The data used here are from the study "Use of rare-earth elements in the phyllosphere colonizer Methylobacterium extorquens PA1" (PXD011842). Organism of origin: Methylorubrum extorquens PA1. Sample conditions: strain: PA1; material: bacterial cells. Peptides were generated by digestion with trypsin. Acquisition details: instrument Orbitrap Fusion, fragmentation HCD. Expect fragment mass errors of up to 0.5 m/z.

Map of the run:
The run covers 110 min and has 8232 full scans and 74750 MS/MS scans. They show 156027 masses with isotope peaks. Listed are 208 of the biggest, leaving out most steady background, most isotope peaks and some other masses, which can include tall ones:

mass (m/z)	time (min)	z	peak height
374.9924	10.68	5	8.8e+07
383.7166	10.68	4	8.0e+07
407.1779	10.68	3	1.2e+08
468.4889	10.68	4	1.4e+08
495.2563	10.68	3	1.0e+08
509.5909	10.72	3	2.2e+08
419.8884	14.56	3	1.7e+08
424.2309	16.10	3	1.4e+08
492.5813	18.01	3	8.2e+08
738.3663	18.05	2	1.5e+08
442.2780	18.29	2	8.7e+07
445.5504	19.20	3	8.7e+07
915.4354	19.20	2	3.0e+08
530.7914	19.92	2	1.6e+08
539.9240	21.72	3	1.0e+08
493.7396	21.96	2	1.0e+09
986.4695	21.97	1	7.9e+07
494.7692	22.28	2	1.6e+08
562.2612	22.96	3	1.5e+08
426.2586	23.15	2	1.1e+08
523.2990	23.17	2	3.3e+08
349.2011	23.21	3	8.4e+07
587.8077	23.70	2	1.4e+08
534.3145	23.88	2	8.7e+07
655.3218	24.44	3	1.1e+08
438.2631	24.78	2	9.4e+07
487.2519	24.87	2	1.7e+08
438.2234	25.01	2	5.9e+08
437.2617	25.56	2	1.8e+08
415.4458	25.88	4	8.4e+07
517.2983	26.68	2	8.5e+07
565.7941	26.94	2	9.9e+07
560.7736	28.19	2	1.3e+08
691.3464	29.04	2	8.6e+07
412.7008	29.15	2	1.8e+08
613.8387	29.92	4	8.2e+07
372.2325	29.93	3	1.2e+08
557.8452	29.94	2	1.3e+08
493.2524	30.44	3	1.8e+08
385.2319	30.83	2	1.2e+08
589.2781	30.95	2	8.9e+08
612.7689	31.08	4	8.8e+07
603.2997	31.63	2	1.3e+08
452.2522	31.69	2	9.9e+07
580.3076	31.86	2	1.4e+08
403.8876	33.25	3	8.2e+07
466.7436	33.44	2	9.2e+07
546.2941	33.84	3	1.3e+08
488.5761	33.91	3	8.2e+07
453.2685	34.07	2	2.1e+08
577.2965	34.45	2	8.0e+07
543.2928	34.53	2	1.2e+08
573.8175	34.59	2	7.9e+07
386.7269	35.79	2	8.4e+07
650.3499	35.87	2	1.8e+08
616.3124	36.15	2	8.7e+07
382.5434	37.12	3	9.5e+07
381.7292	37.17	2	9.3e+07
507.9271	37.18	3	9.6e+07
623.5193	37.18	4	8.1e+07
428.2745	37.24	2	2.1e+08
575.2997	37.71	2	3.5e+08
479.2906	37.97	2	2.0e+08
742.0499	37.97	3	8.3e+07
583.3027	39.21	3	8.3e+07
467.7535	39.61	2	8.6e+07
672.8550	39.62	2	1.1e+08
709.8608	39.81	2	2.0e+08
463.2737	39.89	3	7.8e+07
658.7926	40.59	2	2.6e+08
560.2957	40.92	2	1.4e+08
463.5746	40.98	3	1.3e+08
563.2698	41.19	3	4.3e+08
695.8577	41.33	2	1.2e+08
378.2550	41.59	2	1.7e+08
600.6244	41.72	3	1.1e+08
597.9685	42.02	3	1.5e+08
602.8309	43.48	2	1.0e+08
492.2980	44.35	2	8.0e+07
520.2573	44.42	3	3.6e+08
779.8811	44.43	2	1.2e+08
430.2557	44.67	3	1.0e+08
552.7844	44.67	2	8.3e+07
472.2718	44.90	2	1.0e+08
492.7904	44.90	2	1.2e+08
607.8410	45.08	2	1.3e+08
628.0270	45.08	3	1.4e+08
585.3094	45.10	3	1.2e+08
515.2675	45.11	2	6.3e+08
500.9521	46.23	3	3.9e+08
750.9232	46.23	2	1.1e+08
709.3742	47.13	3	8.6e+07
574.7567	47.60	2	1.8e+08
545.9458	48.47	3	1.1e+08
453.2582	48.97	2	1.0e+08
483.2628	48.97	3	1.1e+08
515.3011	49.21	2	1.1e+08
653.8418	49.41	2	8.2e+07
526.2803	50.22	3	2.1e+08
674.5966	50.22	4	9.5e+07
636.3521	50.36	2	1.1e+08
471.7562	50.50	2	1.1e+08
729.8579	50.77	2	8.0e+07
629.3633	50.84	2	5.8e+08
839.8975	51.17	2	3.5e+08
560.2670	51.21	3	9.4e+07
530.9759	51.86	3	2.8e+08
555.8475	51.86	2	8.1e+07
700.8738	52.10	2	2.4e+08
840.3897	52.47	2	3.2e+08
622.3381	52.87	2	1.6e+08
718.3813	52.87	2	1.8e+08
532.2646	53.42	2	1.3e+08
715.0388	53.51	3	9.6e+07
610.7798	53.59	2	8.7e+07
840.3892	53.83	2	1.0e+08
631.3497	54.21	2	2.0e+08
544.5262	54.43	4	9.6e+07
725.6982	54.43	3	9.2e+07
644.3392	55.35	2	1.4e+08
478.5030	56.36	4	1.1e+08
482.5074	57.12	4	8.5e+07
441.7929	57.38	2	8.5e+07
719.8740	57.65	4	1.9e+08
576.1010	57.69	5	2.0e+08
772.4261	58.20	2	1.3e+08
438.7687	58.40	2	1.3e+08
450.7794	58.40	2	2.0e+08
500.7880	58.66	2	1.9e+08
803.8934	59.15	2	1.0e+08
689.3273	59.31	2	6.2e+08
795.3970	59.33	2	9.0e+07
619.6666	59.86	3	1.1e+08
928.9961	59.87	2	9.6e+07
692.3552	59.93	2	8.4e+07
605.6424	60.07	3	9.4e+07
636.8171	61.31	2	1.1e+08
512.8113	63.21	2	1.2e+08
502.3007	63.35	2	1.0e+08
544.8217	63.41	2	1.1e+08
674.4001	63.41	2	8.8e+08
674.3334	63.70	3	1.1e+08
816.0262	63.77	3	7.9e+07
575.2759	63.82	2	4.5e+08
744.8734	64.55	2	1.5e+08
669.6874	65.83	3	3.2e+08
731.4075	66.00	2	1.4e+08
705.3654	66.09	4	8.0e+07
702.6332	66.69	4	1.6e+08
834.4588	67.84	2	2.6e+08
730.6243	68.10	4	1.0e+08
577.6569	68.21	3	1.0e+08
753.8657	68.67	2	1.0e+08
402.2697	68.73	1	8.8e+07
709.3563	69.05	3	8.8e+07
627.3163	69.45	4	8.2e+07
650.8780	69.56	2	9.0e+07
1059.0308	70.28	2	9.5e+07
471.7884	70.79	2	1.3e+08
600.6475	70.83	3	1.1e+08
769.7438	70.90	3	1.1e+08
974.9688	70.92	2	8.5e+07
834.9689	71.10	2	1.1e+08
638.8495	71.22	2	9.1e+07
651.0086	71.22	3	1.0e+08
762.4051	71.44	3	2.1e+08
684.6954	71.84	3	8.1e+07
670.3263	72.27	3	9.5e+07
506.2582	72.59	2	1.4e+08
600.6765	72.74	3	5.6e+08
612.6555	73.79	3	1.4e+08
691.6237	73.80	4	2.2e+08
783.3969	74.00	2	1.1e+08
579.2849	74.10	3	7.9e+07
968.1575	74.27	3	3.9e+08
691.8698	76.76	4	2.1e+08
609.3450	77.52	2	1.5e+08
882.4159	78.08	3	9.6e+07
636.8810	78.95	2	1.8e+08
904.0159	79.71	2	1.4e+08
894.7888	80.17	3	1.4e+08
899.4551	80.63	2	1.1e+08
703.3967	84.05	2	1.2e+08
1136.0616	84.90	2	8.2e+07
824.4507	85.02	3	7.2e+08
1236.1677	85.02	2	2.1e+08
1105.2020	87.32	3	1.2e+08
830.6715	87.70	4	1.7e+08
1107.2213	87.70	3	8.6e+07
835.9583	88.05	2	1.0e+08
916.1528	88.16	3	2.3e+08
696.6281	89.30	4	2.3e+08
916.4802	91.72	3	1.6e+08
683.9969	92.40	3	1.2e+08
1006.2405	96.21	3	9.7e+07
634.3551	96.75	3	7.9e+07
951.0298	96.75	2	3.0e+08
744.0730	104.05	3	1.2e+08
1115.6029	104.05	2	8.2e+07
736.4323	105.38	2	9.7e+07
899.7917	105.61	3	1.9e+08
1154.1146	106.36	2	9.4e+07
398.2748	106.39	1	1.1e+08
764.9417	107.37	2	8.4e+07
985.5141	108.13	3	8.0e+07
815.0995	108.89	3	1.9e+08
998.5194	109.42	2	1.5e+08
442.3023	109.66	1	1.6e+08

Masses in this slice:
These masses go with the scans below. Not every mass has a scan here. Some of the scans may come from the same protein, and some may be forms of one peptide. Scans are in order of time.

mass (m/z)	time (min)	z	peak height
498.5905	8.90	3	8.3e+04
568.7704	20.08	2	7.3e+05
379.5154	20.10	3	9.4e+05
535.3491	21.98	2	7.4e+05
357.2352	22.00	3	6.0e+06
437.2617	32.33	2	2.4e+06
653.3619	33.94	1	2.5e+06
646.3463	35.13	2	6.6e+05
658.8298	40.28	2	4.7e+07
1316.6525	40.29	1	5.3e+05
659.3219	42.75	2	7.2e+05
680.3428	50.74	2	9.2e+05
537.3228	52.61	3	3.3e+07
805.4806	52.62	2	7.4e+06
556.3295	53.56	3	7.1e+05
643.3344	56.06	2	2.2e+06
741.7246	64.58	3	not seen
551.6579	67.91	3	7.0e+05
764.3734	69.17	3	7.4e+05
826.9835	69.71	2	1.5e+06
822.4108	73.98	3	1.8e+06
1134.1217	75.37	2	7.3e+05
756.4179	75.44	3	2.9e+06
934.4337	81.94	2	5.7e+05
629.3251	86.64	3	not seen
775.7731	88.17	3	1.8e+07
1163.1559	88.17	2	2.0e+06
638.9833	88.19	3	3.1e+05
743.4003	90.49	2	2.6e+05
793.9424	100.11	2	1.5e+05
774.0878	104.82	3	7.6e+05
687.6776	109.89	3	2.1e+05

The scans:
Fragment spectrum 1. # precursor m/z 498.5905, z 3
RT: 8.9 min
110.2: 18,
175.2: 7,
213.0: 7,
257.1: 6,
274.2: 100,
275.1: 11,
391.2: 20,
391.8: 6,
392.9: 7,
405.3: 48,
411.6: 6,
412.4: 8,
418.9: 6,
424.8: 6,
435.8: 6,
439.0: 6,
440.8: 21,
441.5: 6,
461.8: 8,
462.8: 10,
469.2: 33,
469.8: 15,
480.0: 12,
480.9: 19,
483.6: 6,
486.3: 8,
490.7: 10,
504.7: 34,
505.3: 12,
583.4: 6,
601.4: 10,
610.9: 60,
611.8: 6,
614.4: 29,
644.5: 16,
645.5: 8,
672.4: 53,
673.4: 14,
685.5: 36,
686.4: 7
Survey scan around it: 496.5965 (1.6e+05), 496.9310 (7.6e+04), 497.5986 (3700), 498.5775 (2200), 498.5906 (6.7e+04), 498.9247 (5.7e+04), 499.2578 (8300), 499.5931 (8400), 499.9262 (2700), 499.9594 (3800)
Assignments:
- H immonium, 110.2
- y1, 175.2
- y2, 274.2
- b9 2+, 405.3
- b10 2+ or b15 3+, 440.8
- b11 2+, 469.2
- y4, 486.3
- y10 2+, 490.7
- b12 2+, 504.7
- b7-H2O, 583.4
- b7, 601.4
- b14 2+, 610.9
- y6, 614.4
- b8, 672.4
- b8 M+1, 673.4
- y7, 685.5
- y7 M+1, 686.4
Candidate: RAASGASAHAGAPDVR
Probability: 0.99
From: UvrABC system protein A (uvrA, A0A2N9AHS4, Methylorubrum extorquens)

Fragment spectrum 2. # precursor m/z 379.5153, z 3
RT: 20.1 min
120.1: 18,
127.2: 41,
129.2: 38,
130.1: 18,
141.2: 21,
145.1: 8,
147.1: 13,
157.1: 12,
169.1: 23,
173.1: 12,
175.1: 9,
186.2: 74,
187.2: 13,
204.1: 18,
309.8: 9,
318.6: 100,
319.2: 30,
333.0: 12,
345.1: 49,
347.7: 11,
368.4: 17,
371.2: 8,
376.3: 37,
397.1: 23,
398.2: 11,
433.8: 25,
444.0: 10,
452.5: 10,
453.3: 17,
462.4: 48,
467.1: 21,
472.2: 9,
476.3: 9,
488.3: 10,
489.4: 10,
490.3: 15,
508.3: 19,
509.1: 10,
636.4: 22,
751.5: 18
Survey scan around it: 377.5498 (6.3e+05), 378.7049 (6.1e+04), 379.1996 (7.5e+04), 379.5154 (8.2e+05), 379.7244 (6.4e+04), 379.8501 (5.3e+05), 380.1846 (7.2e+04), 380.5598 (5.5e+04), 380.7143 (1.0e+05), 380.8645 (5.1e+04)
Assignments:
- F immonium, 120.1
- y1-H2O, 129.2
- y1, 147.1
- a2 or y2-H2O, 186.2
- y2, 204.1
- y5 2+, 318.6
- y3, 333.0
- y6 2+, 376.3
- y7 2+, 433.8
- y8 2+, 462.4
- b8 2+, 467.1
- y4-NH3, 472.2
- y4, 489.4
- y5, 636.4
- y6, 751.5
Candidate: NVGDDFREGK
Probability: 0.99
From: Octaprenyl diphosphate synthase (KEC54_17230, A0AAX3WCA5, Methylorubrum extorquens)

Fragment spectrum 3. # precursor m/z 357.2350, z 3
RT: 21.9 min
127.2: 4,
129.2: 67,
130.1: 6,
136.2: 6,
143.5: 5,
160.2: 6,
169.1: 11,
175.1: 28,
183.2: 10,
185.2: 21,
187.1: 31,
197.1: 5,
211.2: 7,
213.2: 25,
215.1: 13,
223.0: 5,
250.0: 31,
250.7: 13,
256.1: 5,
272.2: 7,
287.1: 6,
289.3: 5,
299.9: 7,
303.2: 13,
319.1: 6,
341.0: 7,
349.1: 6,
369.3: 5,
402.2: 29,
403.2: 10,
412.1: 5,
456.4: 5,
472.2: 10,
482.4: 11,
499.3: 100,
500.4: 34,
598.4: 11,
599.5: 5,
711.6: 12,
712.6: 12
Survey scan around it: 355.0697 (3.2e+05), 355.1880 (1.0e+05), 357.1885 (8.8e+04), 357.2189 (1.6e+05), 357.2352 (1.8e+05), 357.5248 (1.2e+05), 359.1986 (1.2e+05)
Assignments:
- y1, 175.1
- y4 2+, 250.0
- y2, 303.2
- y3, 402.2
- y3 M+1, 403.2
- b4, 472.2
- y4, 499.3
- y4 M+1, 500.4
- y5, 598.4
- y5 M+1, 599.5
- y6, 711.6
Candidate: MKVLVPVKR
Probability: 0.99
From: Electron transfer flavoprotein subunit beta (etfB, A0A2N9AUN4, Methylorubrum extorquens)

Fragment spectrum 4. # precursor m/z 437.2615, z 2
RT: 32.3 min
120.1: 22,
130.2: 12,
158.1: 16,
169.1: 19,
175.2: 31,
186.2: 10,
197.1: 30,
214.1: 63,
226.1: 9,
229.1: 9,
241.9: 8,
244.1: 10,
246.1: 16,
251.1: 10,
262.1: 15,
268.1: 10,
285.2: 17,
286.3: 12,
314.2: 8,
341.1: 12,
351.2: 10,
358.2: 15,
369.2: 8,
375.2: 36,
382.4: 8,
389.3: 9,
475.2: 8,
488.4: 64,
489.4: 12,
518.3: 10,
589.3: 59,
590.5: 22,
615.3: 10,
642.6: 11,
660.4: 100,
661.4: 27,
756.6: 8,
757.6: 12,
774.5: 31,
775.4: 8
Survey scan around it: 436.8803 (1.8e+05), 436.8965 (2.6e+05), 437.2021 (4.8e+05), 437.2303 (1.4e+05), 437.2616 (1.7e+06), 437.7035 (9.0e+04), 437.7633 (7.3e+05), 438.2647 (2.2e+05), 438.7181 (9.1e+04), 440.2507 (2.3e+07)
Assignments:
- y1-NH3, 158.1
- y1, 175.2
- a2, 186.2
- b2-NH3, 197.1
- b2, 214.1
- y2-H2O, 244.1
- y2, 262.1
- b3-NH3, 268.1
- b3, 285.2
- y3-NH3 or a4, 358.2
- b4-NH3, 369.2
- y3, 375.2
- y4, 488.4
- y4 M+1, 489.4
- y5, 589.3
- y5 M+1, 590.5
- y6, 660.4
- y6 M+1, 661.4
- y7-H2O, 756.6
- y7, 774.5
- y7 M+1, 775.4
Candidate: VNATILSR
Probability: 0.99
From: Octaprenyl diphosphate synthase (KEC54_17230, A0AAX3WCA5, Methylorubrum extorquens)

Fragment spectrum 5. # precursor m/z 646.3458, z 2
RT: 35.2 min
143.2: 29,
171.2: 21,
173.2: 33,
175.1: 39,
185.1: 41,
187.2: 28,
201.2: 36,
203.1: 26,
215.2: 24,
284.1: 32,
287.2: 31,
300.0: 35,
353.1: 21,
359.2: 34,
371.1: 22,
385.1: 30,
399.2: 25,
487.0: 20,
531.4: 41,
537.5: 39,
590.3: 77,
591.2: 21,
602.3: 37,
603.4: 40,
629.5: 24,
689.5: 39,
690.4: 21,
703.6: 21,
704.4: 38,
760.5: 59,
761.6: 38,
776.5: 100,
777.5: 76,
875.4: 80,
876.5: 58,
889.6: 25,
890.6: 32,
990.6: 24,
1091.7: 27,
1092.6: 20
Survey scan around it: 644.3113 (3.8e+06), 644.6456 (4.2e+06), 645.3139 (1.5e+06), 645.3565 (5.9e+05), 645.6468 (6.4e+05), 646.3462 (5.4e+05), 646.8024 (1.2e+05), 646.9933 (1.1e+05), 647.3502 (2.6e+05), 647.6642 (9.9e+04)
Assignments:
- a2, 173.2
- y1, 175.1
- b2, 201.2
- b3-H2O, 284.1
- b4-H2O, 385.1
- y3-NH3, 399.2
- y9-H2O 2+, 487.0
- y5, 602.3
- b6, 603.4
- y6, 689.5
- b7, 690.4
- y7, 776.5
- y8, 889.6
- y9, 990.6
- y10, 1091.7
- y10 M+1, 1092.6
Candidate: VTTTLSSGELQR
Probability: 0.99
From: UvrABC system protein A (uvrA, A0A2N9AHS4, Methylorubrum extorquens)

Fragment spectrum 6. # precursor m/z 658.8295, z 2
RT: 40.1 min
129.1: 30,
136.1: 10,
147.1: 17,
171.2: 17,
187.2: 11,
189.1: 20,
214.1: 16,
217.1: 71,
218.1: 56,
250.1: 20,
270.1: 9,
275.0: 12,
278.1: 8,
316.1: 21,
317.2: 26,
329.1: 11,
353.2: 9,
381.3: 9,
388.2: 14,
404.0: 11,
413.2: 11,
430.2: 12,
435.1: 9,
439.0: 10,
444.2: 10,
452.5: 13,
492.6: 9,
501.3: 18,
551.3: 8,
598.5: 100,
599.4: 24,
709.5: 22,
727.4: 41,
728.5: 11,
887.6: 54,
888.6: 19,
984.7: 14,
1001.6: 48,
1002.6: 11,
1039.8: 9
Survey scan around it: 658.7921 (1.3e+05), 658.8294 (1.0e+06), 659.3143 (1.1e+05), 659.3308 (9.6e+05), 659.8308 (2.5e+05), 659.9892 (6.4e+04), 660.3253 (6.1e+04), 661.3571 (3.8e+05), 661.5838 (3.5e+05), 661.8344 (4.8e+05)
Assignments:
- y1-H2O, 129.1
- y1, 147.1
- a2, 189.1
- b2, 217.1
- b3, 316.1
- y3, 317.2
- y4, 388.2
- b4-NH3, 413.2
- b4, 430.2
- y8 2+, 444.2
- y5, 501.3
- y10 2+, 551.3
- y6, 598.5
- y6 M+1, 599.4
- y7, 727.4
- y7 M+1, 728.5
- y8, 887.6
- y8 M+1, 888.6
- y9, 1001.6
- y9 M+1, 1002.6
Candidate: TDVNC[Carbamidomethyl]EPLAVAK
Probability: 0.99
From: Electron transfer flavoprotein subunit beta (etfB, A0A2N9AUN4, Methylorubrum extorquens)

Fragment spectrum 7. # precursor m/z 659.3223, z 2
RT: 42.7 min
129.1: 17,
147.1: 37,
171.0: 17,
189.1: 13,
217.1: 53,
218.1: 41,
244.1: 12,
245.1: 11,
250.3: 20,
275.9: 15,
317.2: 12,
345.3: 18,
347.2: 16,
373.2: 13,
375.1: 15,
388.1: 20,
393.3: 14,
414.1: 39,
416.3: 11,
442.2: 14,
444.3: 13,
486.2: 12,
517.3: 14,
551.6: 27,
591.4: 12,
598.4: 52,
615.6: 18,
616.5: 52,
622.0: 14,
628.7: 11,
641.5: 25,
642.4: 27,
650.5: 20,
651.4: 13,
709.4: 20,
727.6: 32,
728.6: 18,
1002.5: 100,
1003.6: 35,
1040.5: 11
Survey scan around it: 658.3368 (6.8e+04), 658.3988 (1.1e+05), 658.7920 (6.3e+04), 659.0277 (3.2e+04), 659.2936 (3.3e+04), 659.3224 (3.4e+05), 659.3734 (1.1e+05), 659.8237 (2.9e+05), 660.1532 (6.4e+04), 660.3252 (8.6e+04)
Against scan 6, the neutral mass is about 0.99 Da heavier. Shared peaks include scan 6's b2, y1, y3, y6, y7, y8 2+ and y10 2+.
Assignments:
- y1-H2O, 129.1
- y1, 147.1
- a2, 189.1
- b2, 217.1
- y3, 317.2
- b4-NH3, 414.1
- y8 2+, 444.3
- y10 2+, 551.6
- y6, 598.4
- p-H2O 2+, 650.5
- y7-H2O, 709.4
- y7, 727.6
- y7 M+1, 728.6
- y9, 1002.5
- y9 M+1, 1003.6
Candidate: TDVN[Deamidated]C[Carbamidomethyl]EPLAVAK
Probability: 0.99
From: Electron transfer flavoprotein subunit beta (etfB, A0A2N9AUN4, Methylorubrum extorquens)

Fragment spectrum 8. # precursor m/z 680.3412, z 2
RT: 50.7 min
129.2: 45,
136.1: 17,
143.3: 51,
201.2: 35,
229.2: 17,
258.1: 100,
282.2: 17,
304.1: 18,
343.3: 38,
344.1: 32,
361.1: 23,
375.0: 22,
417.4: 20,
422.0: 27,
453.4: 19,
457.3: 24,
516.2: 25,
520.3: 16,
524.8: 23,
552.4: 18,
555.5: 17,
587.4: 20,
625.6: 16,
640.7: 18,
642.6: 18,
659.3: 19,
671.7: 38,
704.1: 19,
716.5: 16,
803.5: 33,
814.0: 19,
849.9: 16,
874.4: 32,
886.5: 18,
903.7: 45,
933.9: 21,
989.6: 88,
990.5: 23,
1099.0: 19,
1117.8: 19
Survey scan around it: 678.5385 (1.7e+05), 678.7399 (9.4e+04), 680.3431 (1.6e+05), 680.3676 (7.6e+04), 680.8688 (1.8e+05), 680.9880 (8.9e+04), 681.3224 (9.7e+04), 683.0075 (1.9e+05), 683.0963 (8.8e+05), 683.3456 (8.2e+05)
Assignments:
- b2, 143.3
- b3, 258.1
- y2, 304.1
- a4, 343.3
- y3, 417.4
- y4, 516.2
- y5, 587.4
- p-H2O 2+, 671.7
- y6, 716.5
- y7, 803.5
- y8, 874.4
- y9, 989.6
- y9 M+1, 990.5
Candidate: AADIDASEAVLER
Probability: 0.99
From: VWFA domain-containing protein (TK0001_5349, A0A2N9AX67, Methylorubrum extorquens)

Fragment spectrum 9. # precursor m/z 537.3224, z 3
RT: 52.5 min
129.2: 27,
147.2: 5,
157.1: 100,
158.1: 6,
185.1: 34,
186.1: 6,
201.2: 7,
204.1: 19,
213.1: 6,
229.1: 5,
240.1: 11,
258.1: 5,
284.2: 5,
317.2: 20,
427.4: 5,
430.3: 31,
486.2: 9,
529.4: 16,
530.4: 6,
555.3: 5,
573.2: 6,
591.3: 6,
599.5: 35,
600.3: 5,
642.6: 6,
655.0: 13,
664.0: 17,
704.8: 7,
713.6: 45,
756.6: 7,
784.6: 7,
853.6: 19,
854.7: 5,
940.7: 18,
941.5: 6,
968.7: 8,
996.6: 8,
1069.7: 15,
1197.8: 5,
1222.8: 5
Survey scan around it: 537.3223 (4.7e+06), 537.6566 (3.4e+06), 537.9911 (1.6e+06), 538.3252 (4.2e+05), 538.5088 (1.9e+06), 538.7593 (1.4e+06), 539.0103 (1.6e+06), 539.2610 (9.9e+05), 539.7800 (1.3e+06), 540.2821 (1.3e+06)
Assignments:
- y1-H2O, 129.2
- y1, 147.2
- a2, 157.1
- b2, 185.1
- y2, 204.1
- b3, 284.2
- y3, 317.2
- y8 2+, 427.4
- y4, 430.3
- y5, 529.4
- y5 M+1, 530.4
- y11 2+, 599.5
- y6, 642.6
- y12-H2O 2+, 655.0
- y12 2+, 664.0
- y13 2+, 713.6
- y7, 756.6
- y8, 853.6
- y8 M+1, 854.7
- y9, 940.7
- y9 M+1, 941.5
- b9, 968.7
- y10, 1069.7
- y11, 1197.8
Candidate: AIVEKESPNLVILGK
Probability: 0.99
From: Electron transfer flavoprotein subunit beta (etfB, A0A2N9AUN4, Methylorubrum extorquens)

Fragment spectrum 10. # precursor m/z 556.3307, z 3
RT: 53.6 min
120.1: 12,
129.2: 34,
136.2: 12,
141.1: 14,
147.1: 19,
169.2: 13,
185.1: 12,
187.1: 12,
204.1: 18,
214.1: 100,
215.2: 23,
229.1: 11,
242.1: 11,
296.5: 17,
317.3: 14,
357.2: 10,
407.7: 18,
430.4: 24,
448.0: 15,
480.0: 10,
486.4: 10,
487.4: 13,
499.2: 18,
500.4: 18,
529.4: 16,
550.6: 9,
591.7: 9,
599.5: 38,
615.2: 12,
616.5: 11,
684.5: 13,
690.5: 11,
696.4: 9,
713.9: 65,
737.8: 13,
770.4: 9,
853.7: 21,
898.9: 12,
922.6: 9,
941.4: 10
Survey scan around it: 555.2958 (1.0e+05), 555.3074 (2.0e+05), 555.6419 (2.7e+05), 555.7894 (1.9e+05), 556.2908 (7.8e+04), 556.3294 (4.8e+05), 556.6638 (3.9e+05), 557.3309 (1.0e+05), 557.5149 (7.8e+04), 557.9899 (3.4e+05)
Relative to scan 9, the neutral mass is about 57.02 Da heavier. Shared peaks include that scan's y1, y2, y3, y4, y5, y8, y11 2+ and y13 2+. Shifted by that mass: scan 9's b2 to 242.1.
Assignments:
- b1, 129.2
- y1, 147.1
- y2, 204.1
- a2, 214.1
- b2, 242.1
- y3, 317.3
- b7 2+, 407.7
- y4, 430.4
- y5, 529.4
- p-H2O 3+, 550.6
- y11 2+, 599.5
- y13 2+, 713.9
- y14 2+, 770.4
- y8, 853.7
- y9-H2O, 922.6
Candidate: [Carbamidomethyl]-AIVEKESPNLVILGK
Probability: 0.75
From: Electron transfer flavoprotein subunit beta (etfB, A0A2N9AUN4, Methylorubrum extorquens), if the peptide is right

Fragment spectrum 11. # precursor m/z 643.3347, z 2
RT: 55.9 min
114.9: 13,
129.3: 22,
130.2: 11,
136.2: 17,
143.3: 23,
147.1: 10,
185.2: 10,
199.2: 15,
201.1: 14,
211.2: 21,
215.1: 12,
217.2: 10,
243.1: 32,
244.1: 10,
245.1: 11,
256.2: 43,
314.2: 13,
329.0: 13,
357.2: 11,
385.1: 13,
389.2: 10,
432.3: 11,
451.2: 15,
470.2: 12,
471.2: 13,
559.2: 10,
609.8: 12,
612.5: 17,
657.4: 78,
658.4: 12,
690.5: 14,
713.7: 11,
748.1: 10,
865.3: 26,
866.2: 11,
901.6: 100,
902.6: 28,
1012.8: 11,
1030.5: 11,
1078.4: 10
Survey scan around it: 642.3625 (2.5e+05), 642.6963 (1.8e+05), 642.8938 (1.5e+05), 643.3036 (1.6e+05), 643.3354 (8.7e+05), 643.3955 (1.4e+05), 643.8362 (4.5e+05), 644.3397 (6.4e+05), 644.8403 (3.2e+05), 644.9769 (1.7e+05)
Assignments:
- a2, 114.9
- b2, 143.3
- y1, 147.1
- b3, 256.2
- a4 or y3-H2O, 357.2
- b4, 385.1
- y4, 432.3
- y8 2+, 451.2
- y6, 657.4
- y6 M+1, 658.4
- y8, 901.6
- y8 M+1, 902.6
- y9, 1030.5
Candidate: AALEPFPQGPMK
Probability: 0.99
From: Octaprenyl diphosphate synthase (KEC54_17230, A0AAX3WCA5, Methylorubrum extorquens)

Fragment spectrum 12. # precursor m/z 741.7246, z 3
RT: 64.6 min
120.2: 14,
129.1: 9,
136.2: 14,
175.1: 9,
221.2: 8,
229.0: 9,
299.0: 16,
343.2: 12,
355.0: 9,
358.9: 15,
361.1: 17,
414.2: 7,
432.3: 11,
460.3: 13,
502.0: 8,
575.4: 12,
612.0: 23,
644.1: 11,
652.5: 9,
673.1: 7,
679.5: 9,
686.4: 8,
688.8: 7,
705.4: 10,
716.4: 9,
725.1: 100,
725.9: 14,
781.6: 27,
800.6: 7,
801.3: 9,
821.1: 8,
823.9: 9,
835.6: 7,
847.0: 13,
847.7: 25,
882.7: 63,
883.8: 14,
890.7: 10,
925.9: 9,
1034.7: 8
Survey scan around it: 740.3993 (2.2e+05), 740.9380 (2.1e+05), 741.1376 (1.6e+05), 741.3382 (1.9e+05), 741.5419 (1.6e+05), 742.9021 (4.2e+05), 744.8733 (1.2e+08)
Assignments:
- y1, 175.1
- b4-H2O or y3-NH3, 343.2
- b4, 361.1
- a5, 432.3
- b5, 460.3
- y6, 575.4
- y12 2+, 612.0
- y14 2+, 725.1
- y15 2+, 781.6
- y8, 801.3
- y16 2+, 847.0
- y17 2+, 882.7
- y10-H2O, 1034.7
Candidate: TGSDVAMIPEVANHLIASGGKR
Probability: 0.90
From: Octaprenyl diphosphate synthase (KEC54_17230, A0AAX3WCA5, Methylorubrum extorquens)

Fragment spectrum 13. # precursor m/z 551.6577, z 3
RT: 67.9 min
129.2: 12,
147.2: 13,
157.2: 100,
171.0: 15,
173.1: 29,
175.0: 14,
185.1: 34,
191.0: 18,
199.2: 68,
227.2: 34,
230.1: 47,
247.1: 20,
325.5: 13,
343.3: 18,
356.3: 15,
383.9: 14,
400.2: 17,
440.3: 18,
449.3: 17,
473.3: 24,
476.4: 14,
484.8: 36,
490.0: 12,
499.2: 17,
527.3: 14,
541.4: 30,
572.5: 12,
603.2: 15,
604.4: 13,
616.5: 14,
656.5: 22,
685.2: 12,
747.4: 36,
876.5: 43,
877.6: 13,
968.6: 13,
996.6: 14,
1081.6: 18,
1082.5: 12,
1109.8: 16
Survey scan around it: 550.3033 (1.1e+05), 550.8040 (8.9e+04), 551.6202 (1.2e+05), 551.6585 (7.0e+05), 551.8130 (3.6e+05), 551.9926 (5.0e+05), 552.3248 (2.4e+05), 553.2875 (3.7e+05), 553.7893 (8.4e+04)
Assignments: none made
Candidate: unknown

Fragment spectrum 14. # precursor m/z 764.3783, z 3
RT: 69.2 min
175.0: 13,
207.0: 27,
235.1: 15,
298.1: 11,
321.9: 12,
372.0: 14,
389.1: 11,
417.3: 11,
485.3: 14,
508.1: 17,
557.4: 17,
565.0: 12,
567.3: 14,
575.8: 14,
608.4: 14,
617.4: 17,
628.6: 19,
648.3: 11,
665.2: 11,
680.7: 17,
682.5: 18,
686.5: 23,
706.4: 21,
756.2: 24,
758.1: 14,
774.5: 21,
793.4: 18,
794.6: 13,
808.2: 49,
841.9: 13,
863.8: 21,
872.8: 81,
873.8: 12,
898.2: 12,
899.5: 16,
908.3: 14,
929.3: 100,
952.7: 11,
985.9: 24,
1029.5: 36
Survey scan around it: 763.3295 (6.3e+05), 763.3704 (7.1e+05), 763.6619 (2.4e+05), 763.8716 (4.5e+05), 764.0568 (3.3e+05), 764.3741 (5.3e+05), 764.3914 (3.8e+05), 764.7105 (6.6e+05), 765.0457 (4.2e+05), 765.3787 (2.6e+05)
Assignments:
- y1, 175.0
- b2, 235.1
- b4-H2O, 417.3
- y9 2+, 508.1
- y5, 557.4
- y6, 686.5
- y15 2+, 808.2
- y16 2+, 872.8
- y17 2+, 929.3
- y18 2+, 985.9
- y19 2+, 1029.5
Candidate: SFSLIETGEALERGDEPSPTR
Probability: 0.99
From: Selenoprotein O (BK022_15200, A0A1S1P4K6, Methylorubrum extorquens)

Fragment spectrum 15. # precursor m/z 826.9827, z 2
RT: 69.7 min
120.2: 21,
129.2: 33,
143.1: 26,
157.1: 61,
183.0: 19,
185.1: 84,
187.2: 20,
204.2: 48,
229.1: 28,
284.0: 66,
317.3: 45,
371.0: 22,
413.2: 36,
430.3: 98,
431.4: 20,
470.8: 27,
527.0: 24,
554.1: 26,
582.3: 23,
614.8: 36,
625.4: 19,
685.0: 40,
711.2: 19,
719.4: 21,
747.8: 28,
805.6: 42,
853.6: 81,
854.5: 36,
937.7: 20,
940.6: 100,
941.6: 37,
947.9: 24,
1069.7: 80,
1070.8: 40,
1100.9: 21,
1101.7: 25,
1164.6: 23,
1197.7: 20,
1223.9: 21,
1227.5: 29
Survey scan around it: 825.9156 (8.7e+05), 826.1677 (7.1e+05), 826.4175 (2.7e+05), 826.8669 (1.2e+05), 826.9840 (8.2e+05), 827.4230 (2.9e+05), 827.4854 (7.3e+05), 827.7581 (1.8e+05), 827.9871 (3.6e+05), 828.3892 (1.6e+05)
Assignments: none made
Candidate: unassigned

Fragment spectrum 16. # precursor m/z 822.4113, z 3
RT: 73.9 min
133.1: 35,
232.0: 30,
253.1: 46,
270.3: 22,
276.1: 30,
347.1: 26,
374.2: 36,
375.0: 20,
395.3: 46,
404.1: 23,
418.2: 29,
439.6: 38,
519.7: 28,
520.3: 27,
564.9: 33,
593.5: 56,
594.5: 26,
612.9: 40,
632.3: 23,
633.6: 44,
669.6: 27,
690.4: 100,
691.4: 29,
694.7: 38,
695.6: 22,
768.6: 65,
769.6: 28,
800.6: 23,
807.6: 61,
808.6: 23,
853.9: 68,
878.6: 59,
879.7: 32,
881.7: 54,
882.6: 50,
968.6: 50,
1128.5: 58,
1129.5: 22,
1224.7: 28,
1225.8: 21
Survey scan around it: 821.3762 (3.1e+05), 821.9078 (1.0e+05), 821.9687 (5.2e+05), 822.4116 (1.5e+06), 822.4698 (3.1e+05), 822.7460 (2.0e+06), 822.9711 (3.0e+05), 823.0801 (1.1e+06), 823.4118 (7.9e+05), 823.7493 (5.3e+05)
Assignments:
- b2, 270.3
- y4, 374.2
- b7 2+, 404.1
- b9 2+, 519.7
- y11 2+, 564.9
- b5, 593.5
- b5 M+1, 594.5
- b11 2+, 612.9
- y7, 633.6
- b12 2+, 669.6
- y8, 690.4
- y8 M+1, 691.4
- b6, 694.7
- b6 M+1, 695.6
- b7, 807.6
- b7 M+1, 808.6
- b8, 878.6
- b8 M+1, 879.7
- y10, 968.6
- y11, 1128.5
- y11 M+1, 1129.5
- b11, 1224.7
- b11 M+1, 1225.8
Candidate: LRPILTLAC[Carbamidomethyl]ADLC[Carbamidomethyl]DYGSGDGAVK
Probability: 0.99
From: Octaprenyl diphosphate synthase (KEC54_17230, A0AAX3WCA5, Methylorubrum extorquens)

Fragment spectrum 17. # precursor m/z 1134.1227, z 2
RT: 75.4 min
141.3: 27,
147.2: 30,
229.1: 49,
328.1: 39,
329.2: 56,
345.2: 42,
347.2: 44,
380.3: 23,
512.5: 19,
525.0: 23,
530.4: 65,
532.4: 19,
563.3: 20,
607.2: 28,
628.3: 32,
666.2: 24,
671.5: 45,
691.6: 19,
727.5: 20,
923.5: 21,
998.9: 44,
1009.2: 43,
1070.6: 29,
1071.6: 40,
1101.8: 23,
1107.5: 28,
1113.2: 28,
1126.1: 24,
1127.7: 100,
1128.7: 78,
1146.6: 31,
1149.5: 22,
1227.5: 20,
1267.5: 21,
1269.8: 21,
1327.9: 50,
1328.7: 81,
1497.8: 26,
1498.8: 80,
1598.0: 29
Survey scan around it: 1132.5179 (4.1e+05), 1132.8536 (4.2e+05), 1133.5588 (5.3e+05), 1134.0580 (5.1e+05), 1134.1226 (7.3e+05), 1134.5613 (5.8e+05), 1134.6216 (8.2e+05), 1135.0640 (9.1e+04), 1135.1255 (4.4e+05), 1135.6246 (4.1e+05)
Assignments:
- b2, 229.1
- b3, 328.1
- a5, 530.4
- b6, 671.5
- b9-NH3, 923.5
- y9, 1070.6
- p-NH3 2+, 1126.1
- y10, 1127.7
- y10 M+1, 1128.7
- y12, 1327.9
- y14, 1497.8
Candidate: [Carbamyl]-GKVTEIVAVSIGPQQAQETLR
Probability: 0.30
Next best: GK[Carbamyl]VTEIVAVSIGPQQAQETLR (0.10)
From: Electron transfer flavoprotein subunit beta (etfB, A0A2N9AUN4, Methylorubrum extorquens), if the peptide is right

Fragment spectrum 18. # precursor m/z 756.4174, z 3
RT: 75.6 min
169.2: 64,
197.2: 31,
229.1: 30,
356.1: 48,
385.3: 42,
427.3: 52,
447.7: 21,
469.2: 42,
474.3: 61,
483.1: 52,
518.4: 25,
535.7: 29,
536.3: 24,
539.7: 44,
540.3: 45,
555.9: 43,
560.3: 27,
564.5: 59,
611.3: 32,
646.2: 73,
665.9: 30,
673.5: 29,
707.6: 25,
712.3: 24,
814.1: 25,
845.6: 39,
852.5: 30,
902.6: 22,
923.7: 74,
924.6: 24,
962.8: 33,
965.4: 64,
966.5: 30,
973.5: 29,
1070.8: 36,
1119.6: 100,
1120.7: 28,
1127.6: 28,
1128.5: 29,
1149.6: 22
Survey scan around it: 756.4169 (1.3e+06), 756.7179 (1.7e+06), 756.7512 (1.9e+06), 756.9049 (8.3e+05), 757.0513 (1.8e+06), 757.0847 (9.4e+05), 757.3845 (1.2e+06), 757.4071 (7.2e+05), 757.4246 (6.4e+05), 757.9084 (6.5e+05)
Assignments:
- b2, 229.1
- y4, 518.4
- y9 2+, 535.7
- b5-H2O, 540.3
- y10 2+, 564.5
- y5, 646.2
- b14 2+, 712.3
- y7, 845.6
- y8, 973.5
- y9, 1070.8
- y10, 1127.6
Candidate: GK[Carbamyl]VTEIVAVSIGPQQAQETLR
Probability: 0.25
Next best: [Carbamyl]-GKVTEIVAVSIGPQQAQETLR (0.15)
From: Electron transfer flavoprotein subunit beta (etfB, A0A2N9AUN4, Methylorubrum extorquens), if the peptide is right

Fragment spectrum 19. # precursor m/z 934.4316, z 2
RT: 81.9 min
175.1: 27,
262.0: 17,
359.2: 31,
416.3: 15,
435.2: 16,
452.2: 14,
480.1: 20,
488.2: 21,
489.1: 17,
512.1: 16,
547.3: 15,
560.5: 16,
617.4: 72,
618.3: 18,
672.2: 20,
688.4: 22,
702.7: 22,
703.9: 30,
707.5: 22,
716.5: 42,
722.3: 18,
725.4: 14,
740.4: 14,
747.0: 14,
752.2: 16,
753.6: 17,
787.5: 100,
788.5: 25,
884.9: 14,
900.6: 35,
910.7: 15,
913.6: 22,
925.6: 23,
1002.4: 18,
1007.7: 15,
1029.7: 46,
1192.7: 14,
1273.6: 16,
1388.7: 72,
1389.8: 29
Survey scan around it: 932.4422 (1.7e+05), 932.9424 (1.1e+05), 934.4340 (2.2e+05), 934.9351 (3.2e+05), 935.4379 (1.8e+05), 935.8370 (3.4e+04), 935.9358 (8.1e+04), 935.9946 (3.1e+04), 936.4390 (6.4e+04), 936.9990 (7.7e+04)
Assignments:
- y1, 175.1
- y3, 359.2
- a4, 452.2
- b4, 480.1
- y4, 488.2
- y5, 617.4
- y5 M+1, 618.3
- b6-NH3, 707.5
- y6, 716.5
- y13 2+, 752.2
- y7, 787.5
- y7 M+1, 788.5
- y8, 900.6
- p-H2O 2+, 925.6
- y9, 1029.7
- y12, 1388.7
- y12 M+1, 1389.8
Candidate: MSM[Oxidation]NPFDEIAVEEAIR
Probability: 0.50
Next best: M[Oxidation]SMNPFDEIAVEEAIR (0.50)
From: Electron transfer flavoprotein subunit beta (etfB, A0A2N9AUN4, Methylorubrum extorquens)

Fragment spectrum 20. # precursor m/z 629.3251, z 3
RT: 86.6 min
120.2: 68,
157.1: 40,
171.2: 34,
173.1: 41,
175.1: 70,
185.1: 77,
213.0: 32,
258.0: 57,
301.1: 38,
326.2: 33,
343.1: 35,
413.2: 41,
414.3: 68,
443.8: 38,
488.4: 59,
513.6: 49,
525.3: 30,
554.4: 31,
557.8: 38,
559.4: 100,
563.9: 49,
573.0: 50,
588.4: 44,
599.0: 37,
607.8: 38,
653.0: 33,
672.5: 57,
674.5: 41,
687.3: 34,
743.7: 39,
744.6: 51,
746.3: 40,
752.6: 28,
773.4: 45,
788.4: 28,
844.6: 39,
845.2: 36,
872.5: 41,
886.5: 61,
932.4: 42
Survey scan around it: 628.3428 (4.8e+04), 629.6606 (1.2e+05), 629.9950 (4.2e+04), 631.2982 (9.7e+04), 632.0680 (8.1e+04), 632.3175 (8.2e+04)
Assignments:
- y1-H2O, 157.1
- y1, 175.1
- b8 2+, 443.8
- y4, 488.4
- y10 2+, 557.8
- y5, 559.4
- b11 2+, 607.8
- y6, 672.5
- y14 2+, 743.7
- b7, 773.4
- y8, 872.5
- b8, 886.5
Candidate: EDRAEGDLQQ[Deamidated]ALAILSR
Probability: 0.90
Next best: EDRAEGDLQ[Deamidated]QALAILSR (0.05)
From: Octaprenyl diphosphate synthase (KEC54_17230, A0AAX3WCA5, Methylorubrum extorquens)

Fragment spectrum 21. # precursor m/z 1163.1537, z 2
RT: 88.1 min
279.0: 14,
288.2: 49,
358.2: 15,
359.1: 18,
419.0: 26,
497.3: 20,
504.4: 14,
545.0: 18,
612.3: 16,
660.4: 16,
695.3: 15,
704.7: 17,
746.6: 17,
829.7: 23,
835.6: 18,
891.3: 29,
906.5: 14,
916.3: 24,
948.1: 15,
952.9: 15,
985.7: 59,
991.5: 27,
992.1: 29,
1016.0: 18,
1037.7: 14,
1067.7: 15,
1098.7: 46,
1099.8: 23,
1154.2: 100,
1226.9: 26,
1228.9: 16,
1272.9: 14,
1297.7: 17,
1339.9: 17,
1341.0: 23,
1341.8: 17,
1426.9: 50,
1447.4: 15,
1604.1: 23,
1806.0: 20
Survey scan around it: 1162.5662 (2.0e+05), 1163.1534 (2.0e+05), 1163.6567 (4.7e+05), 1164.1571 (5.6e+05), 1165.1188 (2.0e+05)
Assignments:
- y2, 288.2
- y4, 504.4
- y6, 704.7
- y9, 985.7
- y19 2+, 991.5
- y10, 1098.7
- p-H2O 2+, 1154.2
- y11, 1226.9
- y12, 1339.9
- b13, 1341.0
- b13 M+1, 1341.8
- y13, 1426.9
- b16-H2O, 1604.1
Candidate: EVDGGLQTVSLKLPAIVTTDLR
Probability: 0.90
From: Electron transfer flavoprotein subunit beta (etfB, A0A2N9AUN4, Methylorubrum extorquens)

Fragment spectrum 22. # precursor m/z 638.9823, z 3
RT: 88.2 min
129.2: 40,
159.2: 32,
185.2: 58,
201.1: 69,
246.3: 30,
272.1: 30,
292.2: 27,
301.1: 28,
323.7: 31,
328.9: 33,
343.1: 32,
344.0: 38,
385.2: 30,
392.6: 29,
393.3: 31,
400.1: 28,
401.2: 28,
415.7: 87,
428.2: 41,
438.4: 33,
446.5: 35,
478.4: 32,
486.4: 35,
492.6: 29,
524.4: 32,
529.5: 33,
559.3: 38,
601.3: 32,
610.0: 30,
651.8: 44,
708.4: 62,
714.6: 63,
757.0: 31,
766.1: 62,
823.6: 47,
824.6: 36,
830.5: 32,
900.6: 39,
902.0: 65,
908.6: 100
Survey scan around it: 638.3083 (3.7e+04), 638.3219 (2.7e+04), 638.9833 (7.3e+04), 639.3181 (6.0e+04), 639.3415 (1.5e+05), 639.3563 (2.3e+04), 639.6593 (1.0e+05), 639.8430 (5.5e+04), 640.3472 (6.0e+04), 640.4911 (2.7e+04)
Assignments:
- a2, 129.2
- W immonium, 159.2
- y2, 246.3
- y5 2+ or y7 3+, 301.1
- b4, 385.2
- y3, 393.3
- y8 2+, 486.4
- y5 or b11 2+, 601.3
- y11 2+, 651.8
- y12 2+, 708.4
- y6, 714.6
- y13 2+, 766.1
- y14 2+, 823.6
- y7, 900.6
- y16 2+, 908.6
Candidate: VGLDDLSDEAWIAHFAR
Probability: 0.99
From: Selenoprotein O (BK022_15200, A0A1S1P4K6, Methylorubrum extorquens)

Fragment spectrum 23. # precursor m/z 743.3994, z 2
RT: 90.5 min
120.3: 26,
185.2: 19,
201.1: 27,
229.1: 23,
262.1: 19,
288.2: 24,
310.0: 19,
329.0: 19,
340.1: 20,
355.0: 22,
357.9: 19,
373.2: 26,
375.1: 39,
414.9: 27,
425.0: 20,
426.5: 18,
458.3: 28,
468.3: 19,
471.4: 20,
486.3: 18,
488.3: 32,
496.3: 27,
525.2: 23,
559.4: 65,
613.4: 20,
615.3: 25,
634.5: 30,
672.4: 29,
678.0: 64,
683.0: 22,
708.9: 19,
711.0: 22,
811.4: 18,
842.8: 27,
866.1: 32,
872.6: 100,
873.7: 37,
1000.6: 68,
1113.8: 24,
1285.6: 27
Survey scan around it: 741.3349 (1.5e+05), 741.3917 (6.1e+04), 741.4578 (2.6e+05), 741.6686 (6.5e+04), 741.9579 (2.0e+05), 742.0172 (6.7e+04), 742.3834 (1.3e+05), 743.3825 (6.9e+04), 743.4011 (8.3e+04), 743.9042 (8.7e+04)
Compared with scan 20, this peptide measures about 400.17 Da lighter. Shared peaks include that scan's y4, y5, y6 and y8. Moved by the same mass: that scan's b7 to 373.2 (b4 here), b8 to 486.3 (b5 here).
Assignments:
- b2, 201.1
- y2, 262.1
- b4, 373.2
- y3, 375.1
- a5, 458.3
- b5-H2O, 468.3
- y4-NH3, 471.4
- b5, 486.3
- y4, 488.3
- y5, 559.4
- y11 2+, 615.3
- y12-H2O 2+, 634.5
- y6, 672.4
- y8, 872.6
- y8 M+1, 873.7
- y9, 1000.6
- y10, 1113.8
- y12, 1285.6
Candidate: AEGDLQQ[Deamidated]ALAILSR
Probability: 0.85
Next best: AEGDLQ[Deamidated]QALAILSR (0.10)
From: Octaprenyl diphosphate synthase (KEC54_17230, A0AAX3WCA5, Methylorubrum extorquens)

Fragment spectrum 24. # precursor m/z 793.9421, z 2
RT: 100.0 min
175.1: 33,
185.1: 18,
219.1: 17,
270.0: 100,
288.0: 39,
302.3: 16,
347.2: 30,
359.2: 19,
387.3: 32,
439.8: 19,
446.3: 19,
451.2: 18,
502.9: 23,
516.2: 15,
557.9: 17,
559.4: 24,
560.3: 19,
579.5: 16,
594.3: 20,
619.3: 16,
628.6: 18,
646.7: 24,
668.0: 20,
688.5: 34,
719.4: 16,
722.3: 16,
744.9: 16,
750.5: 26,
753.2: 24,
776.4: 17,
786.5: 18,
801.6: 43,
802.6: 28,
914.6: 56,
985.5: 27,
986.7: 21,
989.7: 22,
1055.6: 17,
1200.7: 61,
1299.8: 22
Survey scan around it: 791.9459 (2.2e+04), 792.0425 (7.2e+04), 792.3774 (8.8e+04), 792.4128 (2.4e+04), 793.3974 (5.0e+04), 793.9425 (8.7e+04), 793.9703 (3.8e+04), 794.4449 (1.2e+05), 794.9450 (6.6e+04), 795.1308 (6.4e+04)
Assignments:
- b2 or y1, 175.1
- b3-H2O, 270.0
- b3, 288.0
- y3, 347.2
- a4, 359.2
- b4, 387.3
- y4, 446.3
- y5, 559.4
- y6, 688.5
- y14 2+, 750.5
- b8, 786.5
- y7, 801.6
- y7 M+1, 802.6
- y8, 914.6
- y9, 985.5
- y9 M+1, 986.7
- y11, 1200.7
- y12, 1299.8
Candidate: SSLVSQALLELVGDR
Probability: 0.99
From: UvrABC system protein A (uvrA, A0A2N9AHS4, Methylorubrum extorquens)

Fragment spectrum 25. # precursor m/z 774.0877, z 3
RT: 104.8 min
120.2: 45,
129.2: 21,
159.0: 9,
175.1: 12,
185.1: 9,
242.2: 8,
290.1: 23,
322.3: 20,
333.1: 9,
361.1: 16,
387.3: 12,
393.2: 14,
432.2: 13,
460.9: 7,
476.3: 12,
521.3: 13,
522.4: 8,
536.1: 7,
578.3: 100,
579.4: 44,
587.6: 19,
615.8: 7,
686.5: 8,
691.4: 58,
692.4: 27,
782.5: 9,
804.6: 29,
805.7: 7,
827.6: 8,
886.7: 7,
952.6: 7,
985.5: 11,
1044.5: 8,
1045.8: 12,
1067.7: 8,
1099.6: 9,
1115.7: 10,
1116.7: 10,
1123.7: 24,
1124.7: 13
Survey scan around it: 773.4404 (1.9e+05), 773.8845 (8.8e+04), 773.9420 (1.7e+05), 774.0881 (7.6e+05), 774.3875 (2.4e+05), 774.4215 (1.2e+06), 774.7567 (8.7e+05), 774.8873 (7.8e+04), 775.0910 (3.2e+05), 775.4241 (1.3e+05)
Assignments:
- F immonium, 120.2
- W immonium, 159.0
- y1, 175.1
- b2, 242.2
- y2, 322.3
- y3, 393.2
- y8 2+, 476.3
- y4, 521.3
- y5, 578.3
- y5 M+1, 579.4
- y6, 691.4
- y6 M+1, 692.4
- y7, 804.6
- y7 M+1, 805.7
- b8, 886.7
- b9, 985.5
- y10, 1123.7
- y10 M+1, 1124.7
Candidate: IKWGNEASVLVGDFLLGQAFR
Probability: 0.99
From: Octaprenyl diphosphate synthase (KEC54_17230, A0AAX3WCA5, Methylorubrum extorquens)

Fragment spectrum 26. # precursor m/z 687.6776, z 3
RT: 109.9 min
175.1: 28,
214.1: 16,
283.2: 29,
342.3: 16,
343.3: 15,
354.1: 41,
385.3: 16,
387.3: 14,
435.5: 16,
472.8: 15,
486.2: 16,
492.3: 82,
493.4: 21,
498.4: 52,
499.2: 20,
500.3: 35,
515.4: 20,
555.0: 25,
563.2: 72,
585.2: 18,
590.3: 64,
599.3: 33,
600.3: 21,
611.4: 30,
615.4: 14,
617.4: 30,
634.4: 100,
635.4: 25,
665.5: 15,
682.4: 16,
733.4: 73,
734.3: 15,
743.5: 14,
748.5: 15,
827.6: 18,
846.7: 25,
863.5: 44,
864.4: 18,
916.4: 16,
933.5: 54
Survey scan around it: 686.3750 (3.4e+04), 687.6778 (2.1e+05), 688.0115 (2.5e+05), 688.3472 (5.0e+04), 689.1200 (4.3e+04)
Assignments:
- y1, 175.1
- y4, 492.3
- y4 M+1, 493.4
- b5, 500.3
- b10 2+, 515.4
- y5, 563.2
- b12-H2O 2+, 599.3
- y6, 634.4
- y6 M+1, 635.4
- b7-H2O, 682.4
- y7, 733.4
- y7 M+1, 734.3
- b9, 916.4
- y9, 933.5
Candidate: SDPEASLTDLVSLVAAGMER
Probability: 0.99
From: Octaprenyl diphosphate synthase (KEC54_17230, A0AAX3WCA5, Methylorubrum extorquens)

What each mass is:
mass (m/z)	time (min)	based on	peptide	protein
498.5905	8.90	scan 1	RAASGASAHAGAPDVR	uvrA
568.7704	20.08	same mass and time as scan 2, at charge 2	NVGDDFREGK	Octaprenyl diphosphate synthase (A0AAX3WCA5)
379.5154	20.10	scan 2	NVGDDFREGK	Octaprenyl diphosphate synthase (A0AAX3WCA5)
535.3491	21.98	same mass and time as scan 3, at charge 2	MKVLVPVKR	etfB
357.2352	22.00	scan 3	MKVLVPVKR	etfB
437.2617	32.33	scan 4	VNATILSR	Octaprenyl diphosphate synthase (A0AAX3WCA5)
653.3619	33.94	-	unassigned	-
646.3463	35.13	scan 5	VTTTLSSGELQR	uvrA
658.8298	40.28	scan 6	TDVNC[Carbamidomethyl]EPLAVAK	etfB
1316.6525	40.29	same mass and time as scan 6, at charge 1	TDVNC[Carbamidomethyl]EPLAVAK	etfB
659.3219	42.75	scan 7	TDVN[Deamidated]C[Carbamidomethyl]EPLAVAK	etfB
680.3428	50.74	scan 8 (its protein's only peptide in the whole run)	AADIDASEAVLER	VWFA domain-containing protein (A0A2N9AX67) (rests on one peptide)
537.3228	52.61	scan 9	AIVEKESPNLVILGK	etfB
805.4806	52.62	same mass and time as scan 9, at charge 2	AIVEKESPNLVILGK	etfB
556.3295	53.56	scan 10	[Carbamidomethyl]-AIVEKESPNLVILGK (uncertain)	etfB, if the peptide is right
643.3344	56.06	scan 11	AALEPFPQGPMK	Octaprenyl diphosphate synthase (A0AAX3WCA5)
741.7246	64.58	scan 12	TGSDVAMIPEVANHLIASGGKR	Octaprenyl diphosphate synthase (A0AAX3WCA5)
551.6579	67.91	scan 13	unassigned	-
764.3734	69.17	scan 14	SFSLIETGEALERGDEPSPTR	Selenoprotein O (A0A1S1P4K6)
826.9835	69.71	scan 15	unassigned	-
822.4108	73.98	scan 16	LRPILTLAC[Carbamidomethyl]ADLC[Carbamidomethyl]DYGSGDGAVK	Octaprenyl diphosphate synthase (A0AAX3WCA5)
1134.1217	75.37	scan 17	[Carbamyl]-GKVTEIVAVSIGPQQAQETLR (only a guess)	etfB, if the peptide is right
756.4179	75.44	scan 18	GK[Carbamyl]VTEIVAVSIGPQQAQETLR (only a guess)	etfB, if the peptide is right
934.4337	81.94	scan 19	MSM[Oxidation]NPFDEIAVEEAIR (site uncertain)	etfB
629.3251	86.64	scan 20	EDRAEGDLQQ[Deamidated]ALAILSR (site uncertain)	Octaprenyl diphosphate synthase (A0AAX3WCA5)
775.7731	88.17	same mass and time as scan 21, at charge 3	EVDGGLQTVSLKLPAIVTTDLR	etfB
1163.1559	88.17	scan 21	EVDGGLQTVSLKLPAIVTTDLR	etfB
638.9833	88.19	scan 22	VGLDDLSDEAWIAHFAR	Selenoprotein O (A0A1S1P4K6)
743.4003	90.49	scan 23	AEGDLQQ[Deamidated]ALAILSR (site uncertain)	Octaprenyl diphosphate synthase (A0AAX3WCA5)
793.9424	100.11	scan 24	SSLVSQALLELVGDR	uvrA
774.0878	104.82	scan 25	IKWGNEASVLVGDFLLGQAFR	Octaprenyl diphosphate synthase (A0AAX3WCA5)
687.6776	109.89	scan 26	SDPEASLTDLVSLVAAGMER	Octaprenyl diphosphate synthase (A0AAX3WCA5)

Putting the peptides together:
- Scans 1, 5 and 24: 3 peptides of UvrABC system protein A (uvrA, A0A2N9AHS4, Methylorubrum extorquens). These scans cover residues 365-380, 420-431 and 581-595 of its 900 residues.
- Scans 2, 4, 11, 12, 16, 20, 23, 25 and 26: 9 peptides of Octaprenyl diphosphate synthase (KEC54_17230, A0AAX3WCA5, Methylorubrum extorquens). These scans cover residues 12-84, 117-137, 242-251, 278-294 and 314-325 of its 340 residues.
- Scans 3, 6, 7, 9, 19 and 21: 5 peptides of Electron transfer flavoprotein subunit beta (etfB, A0A2N9AUN4, Methylorubrum extorquens). These scans cover residues 1-9, 33-48, 88-99, 103-117 and 158-179 of its 249 residues. Scans 10, 17 and 18 may belong here too.
- Scans 14 and 22: 2 peptides of Selenoprotein O (BK022_15200, A0A1S1P4K6, Methylorubrum extorquens). These scans cover residues 22-38 and 131-151 of its 459 residues.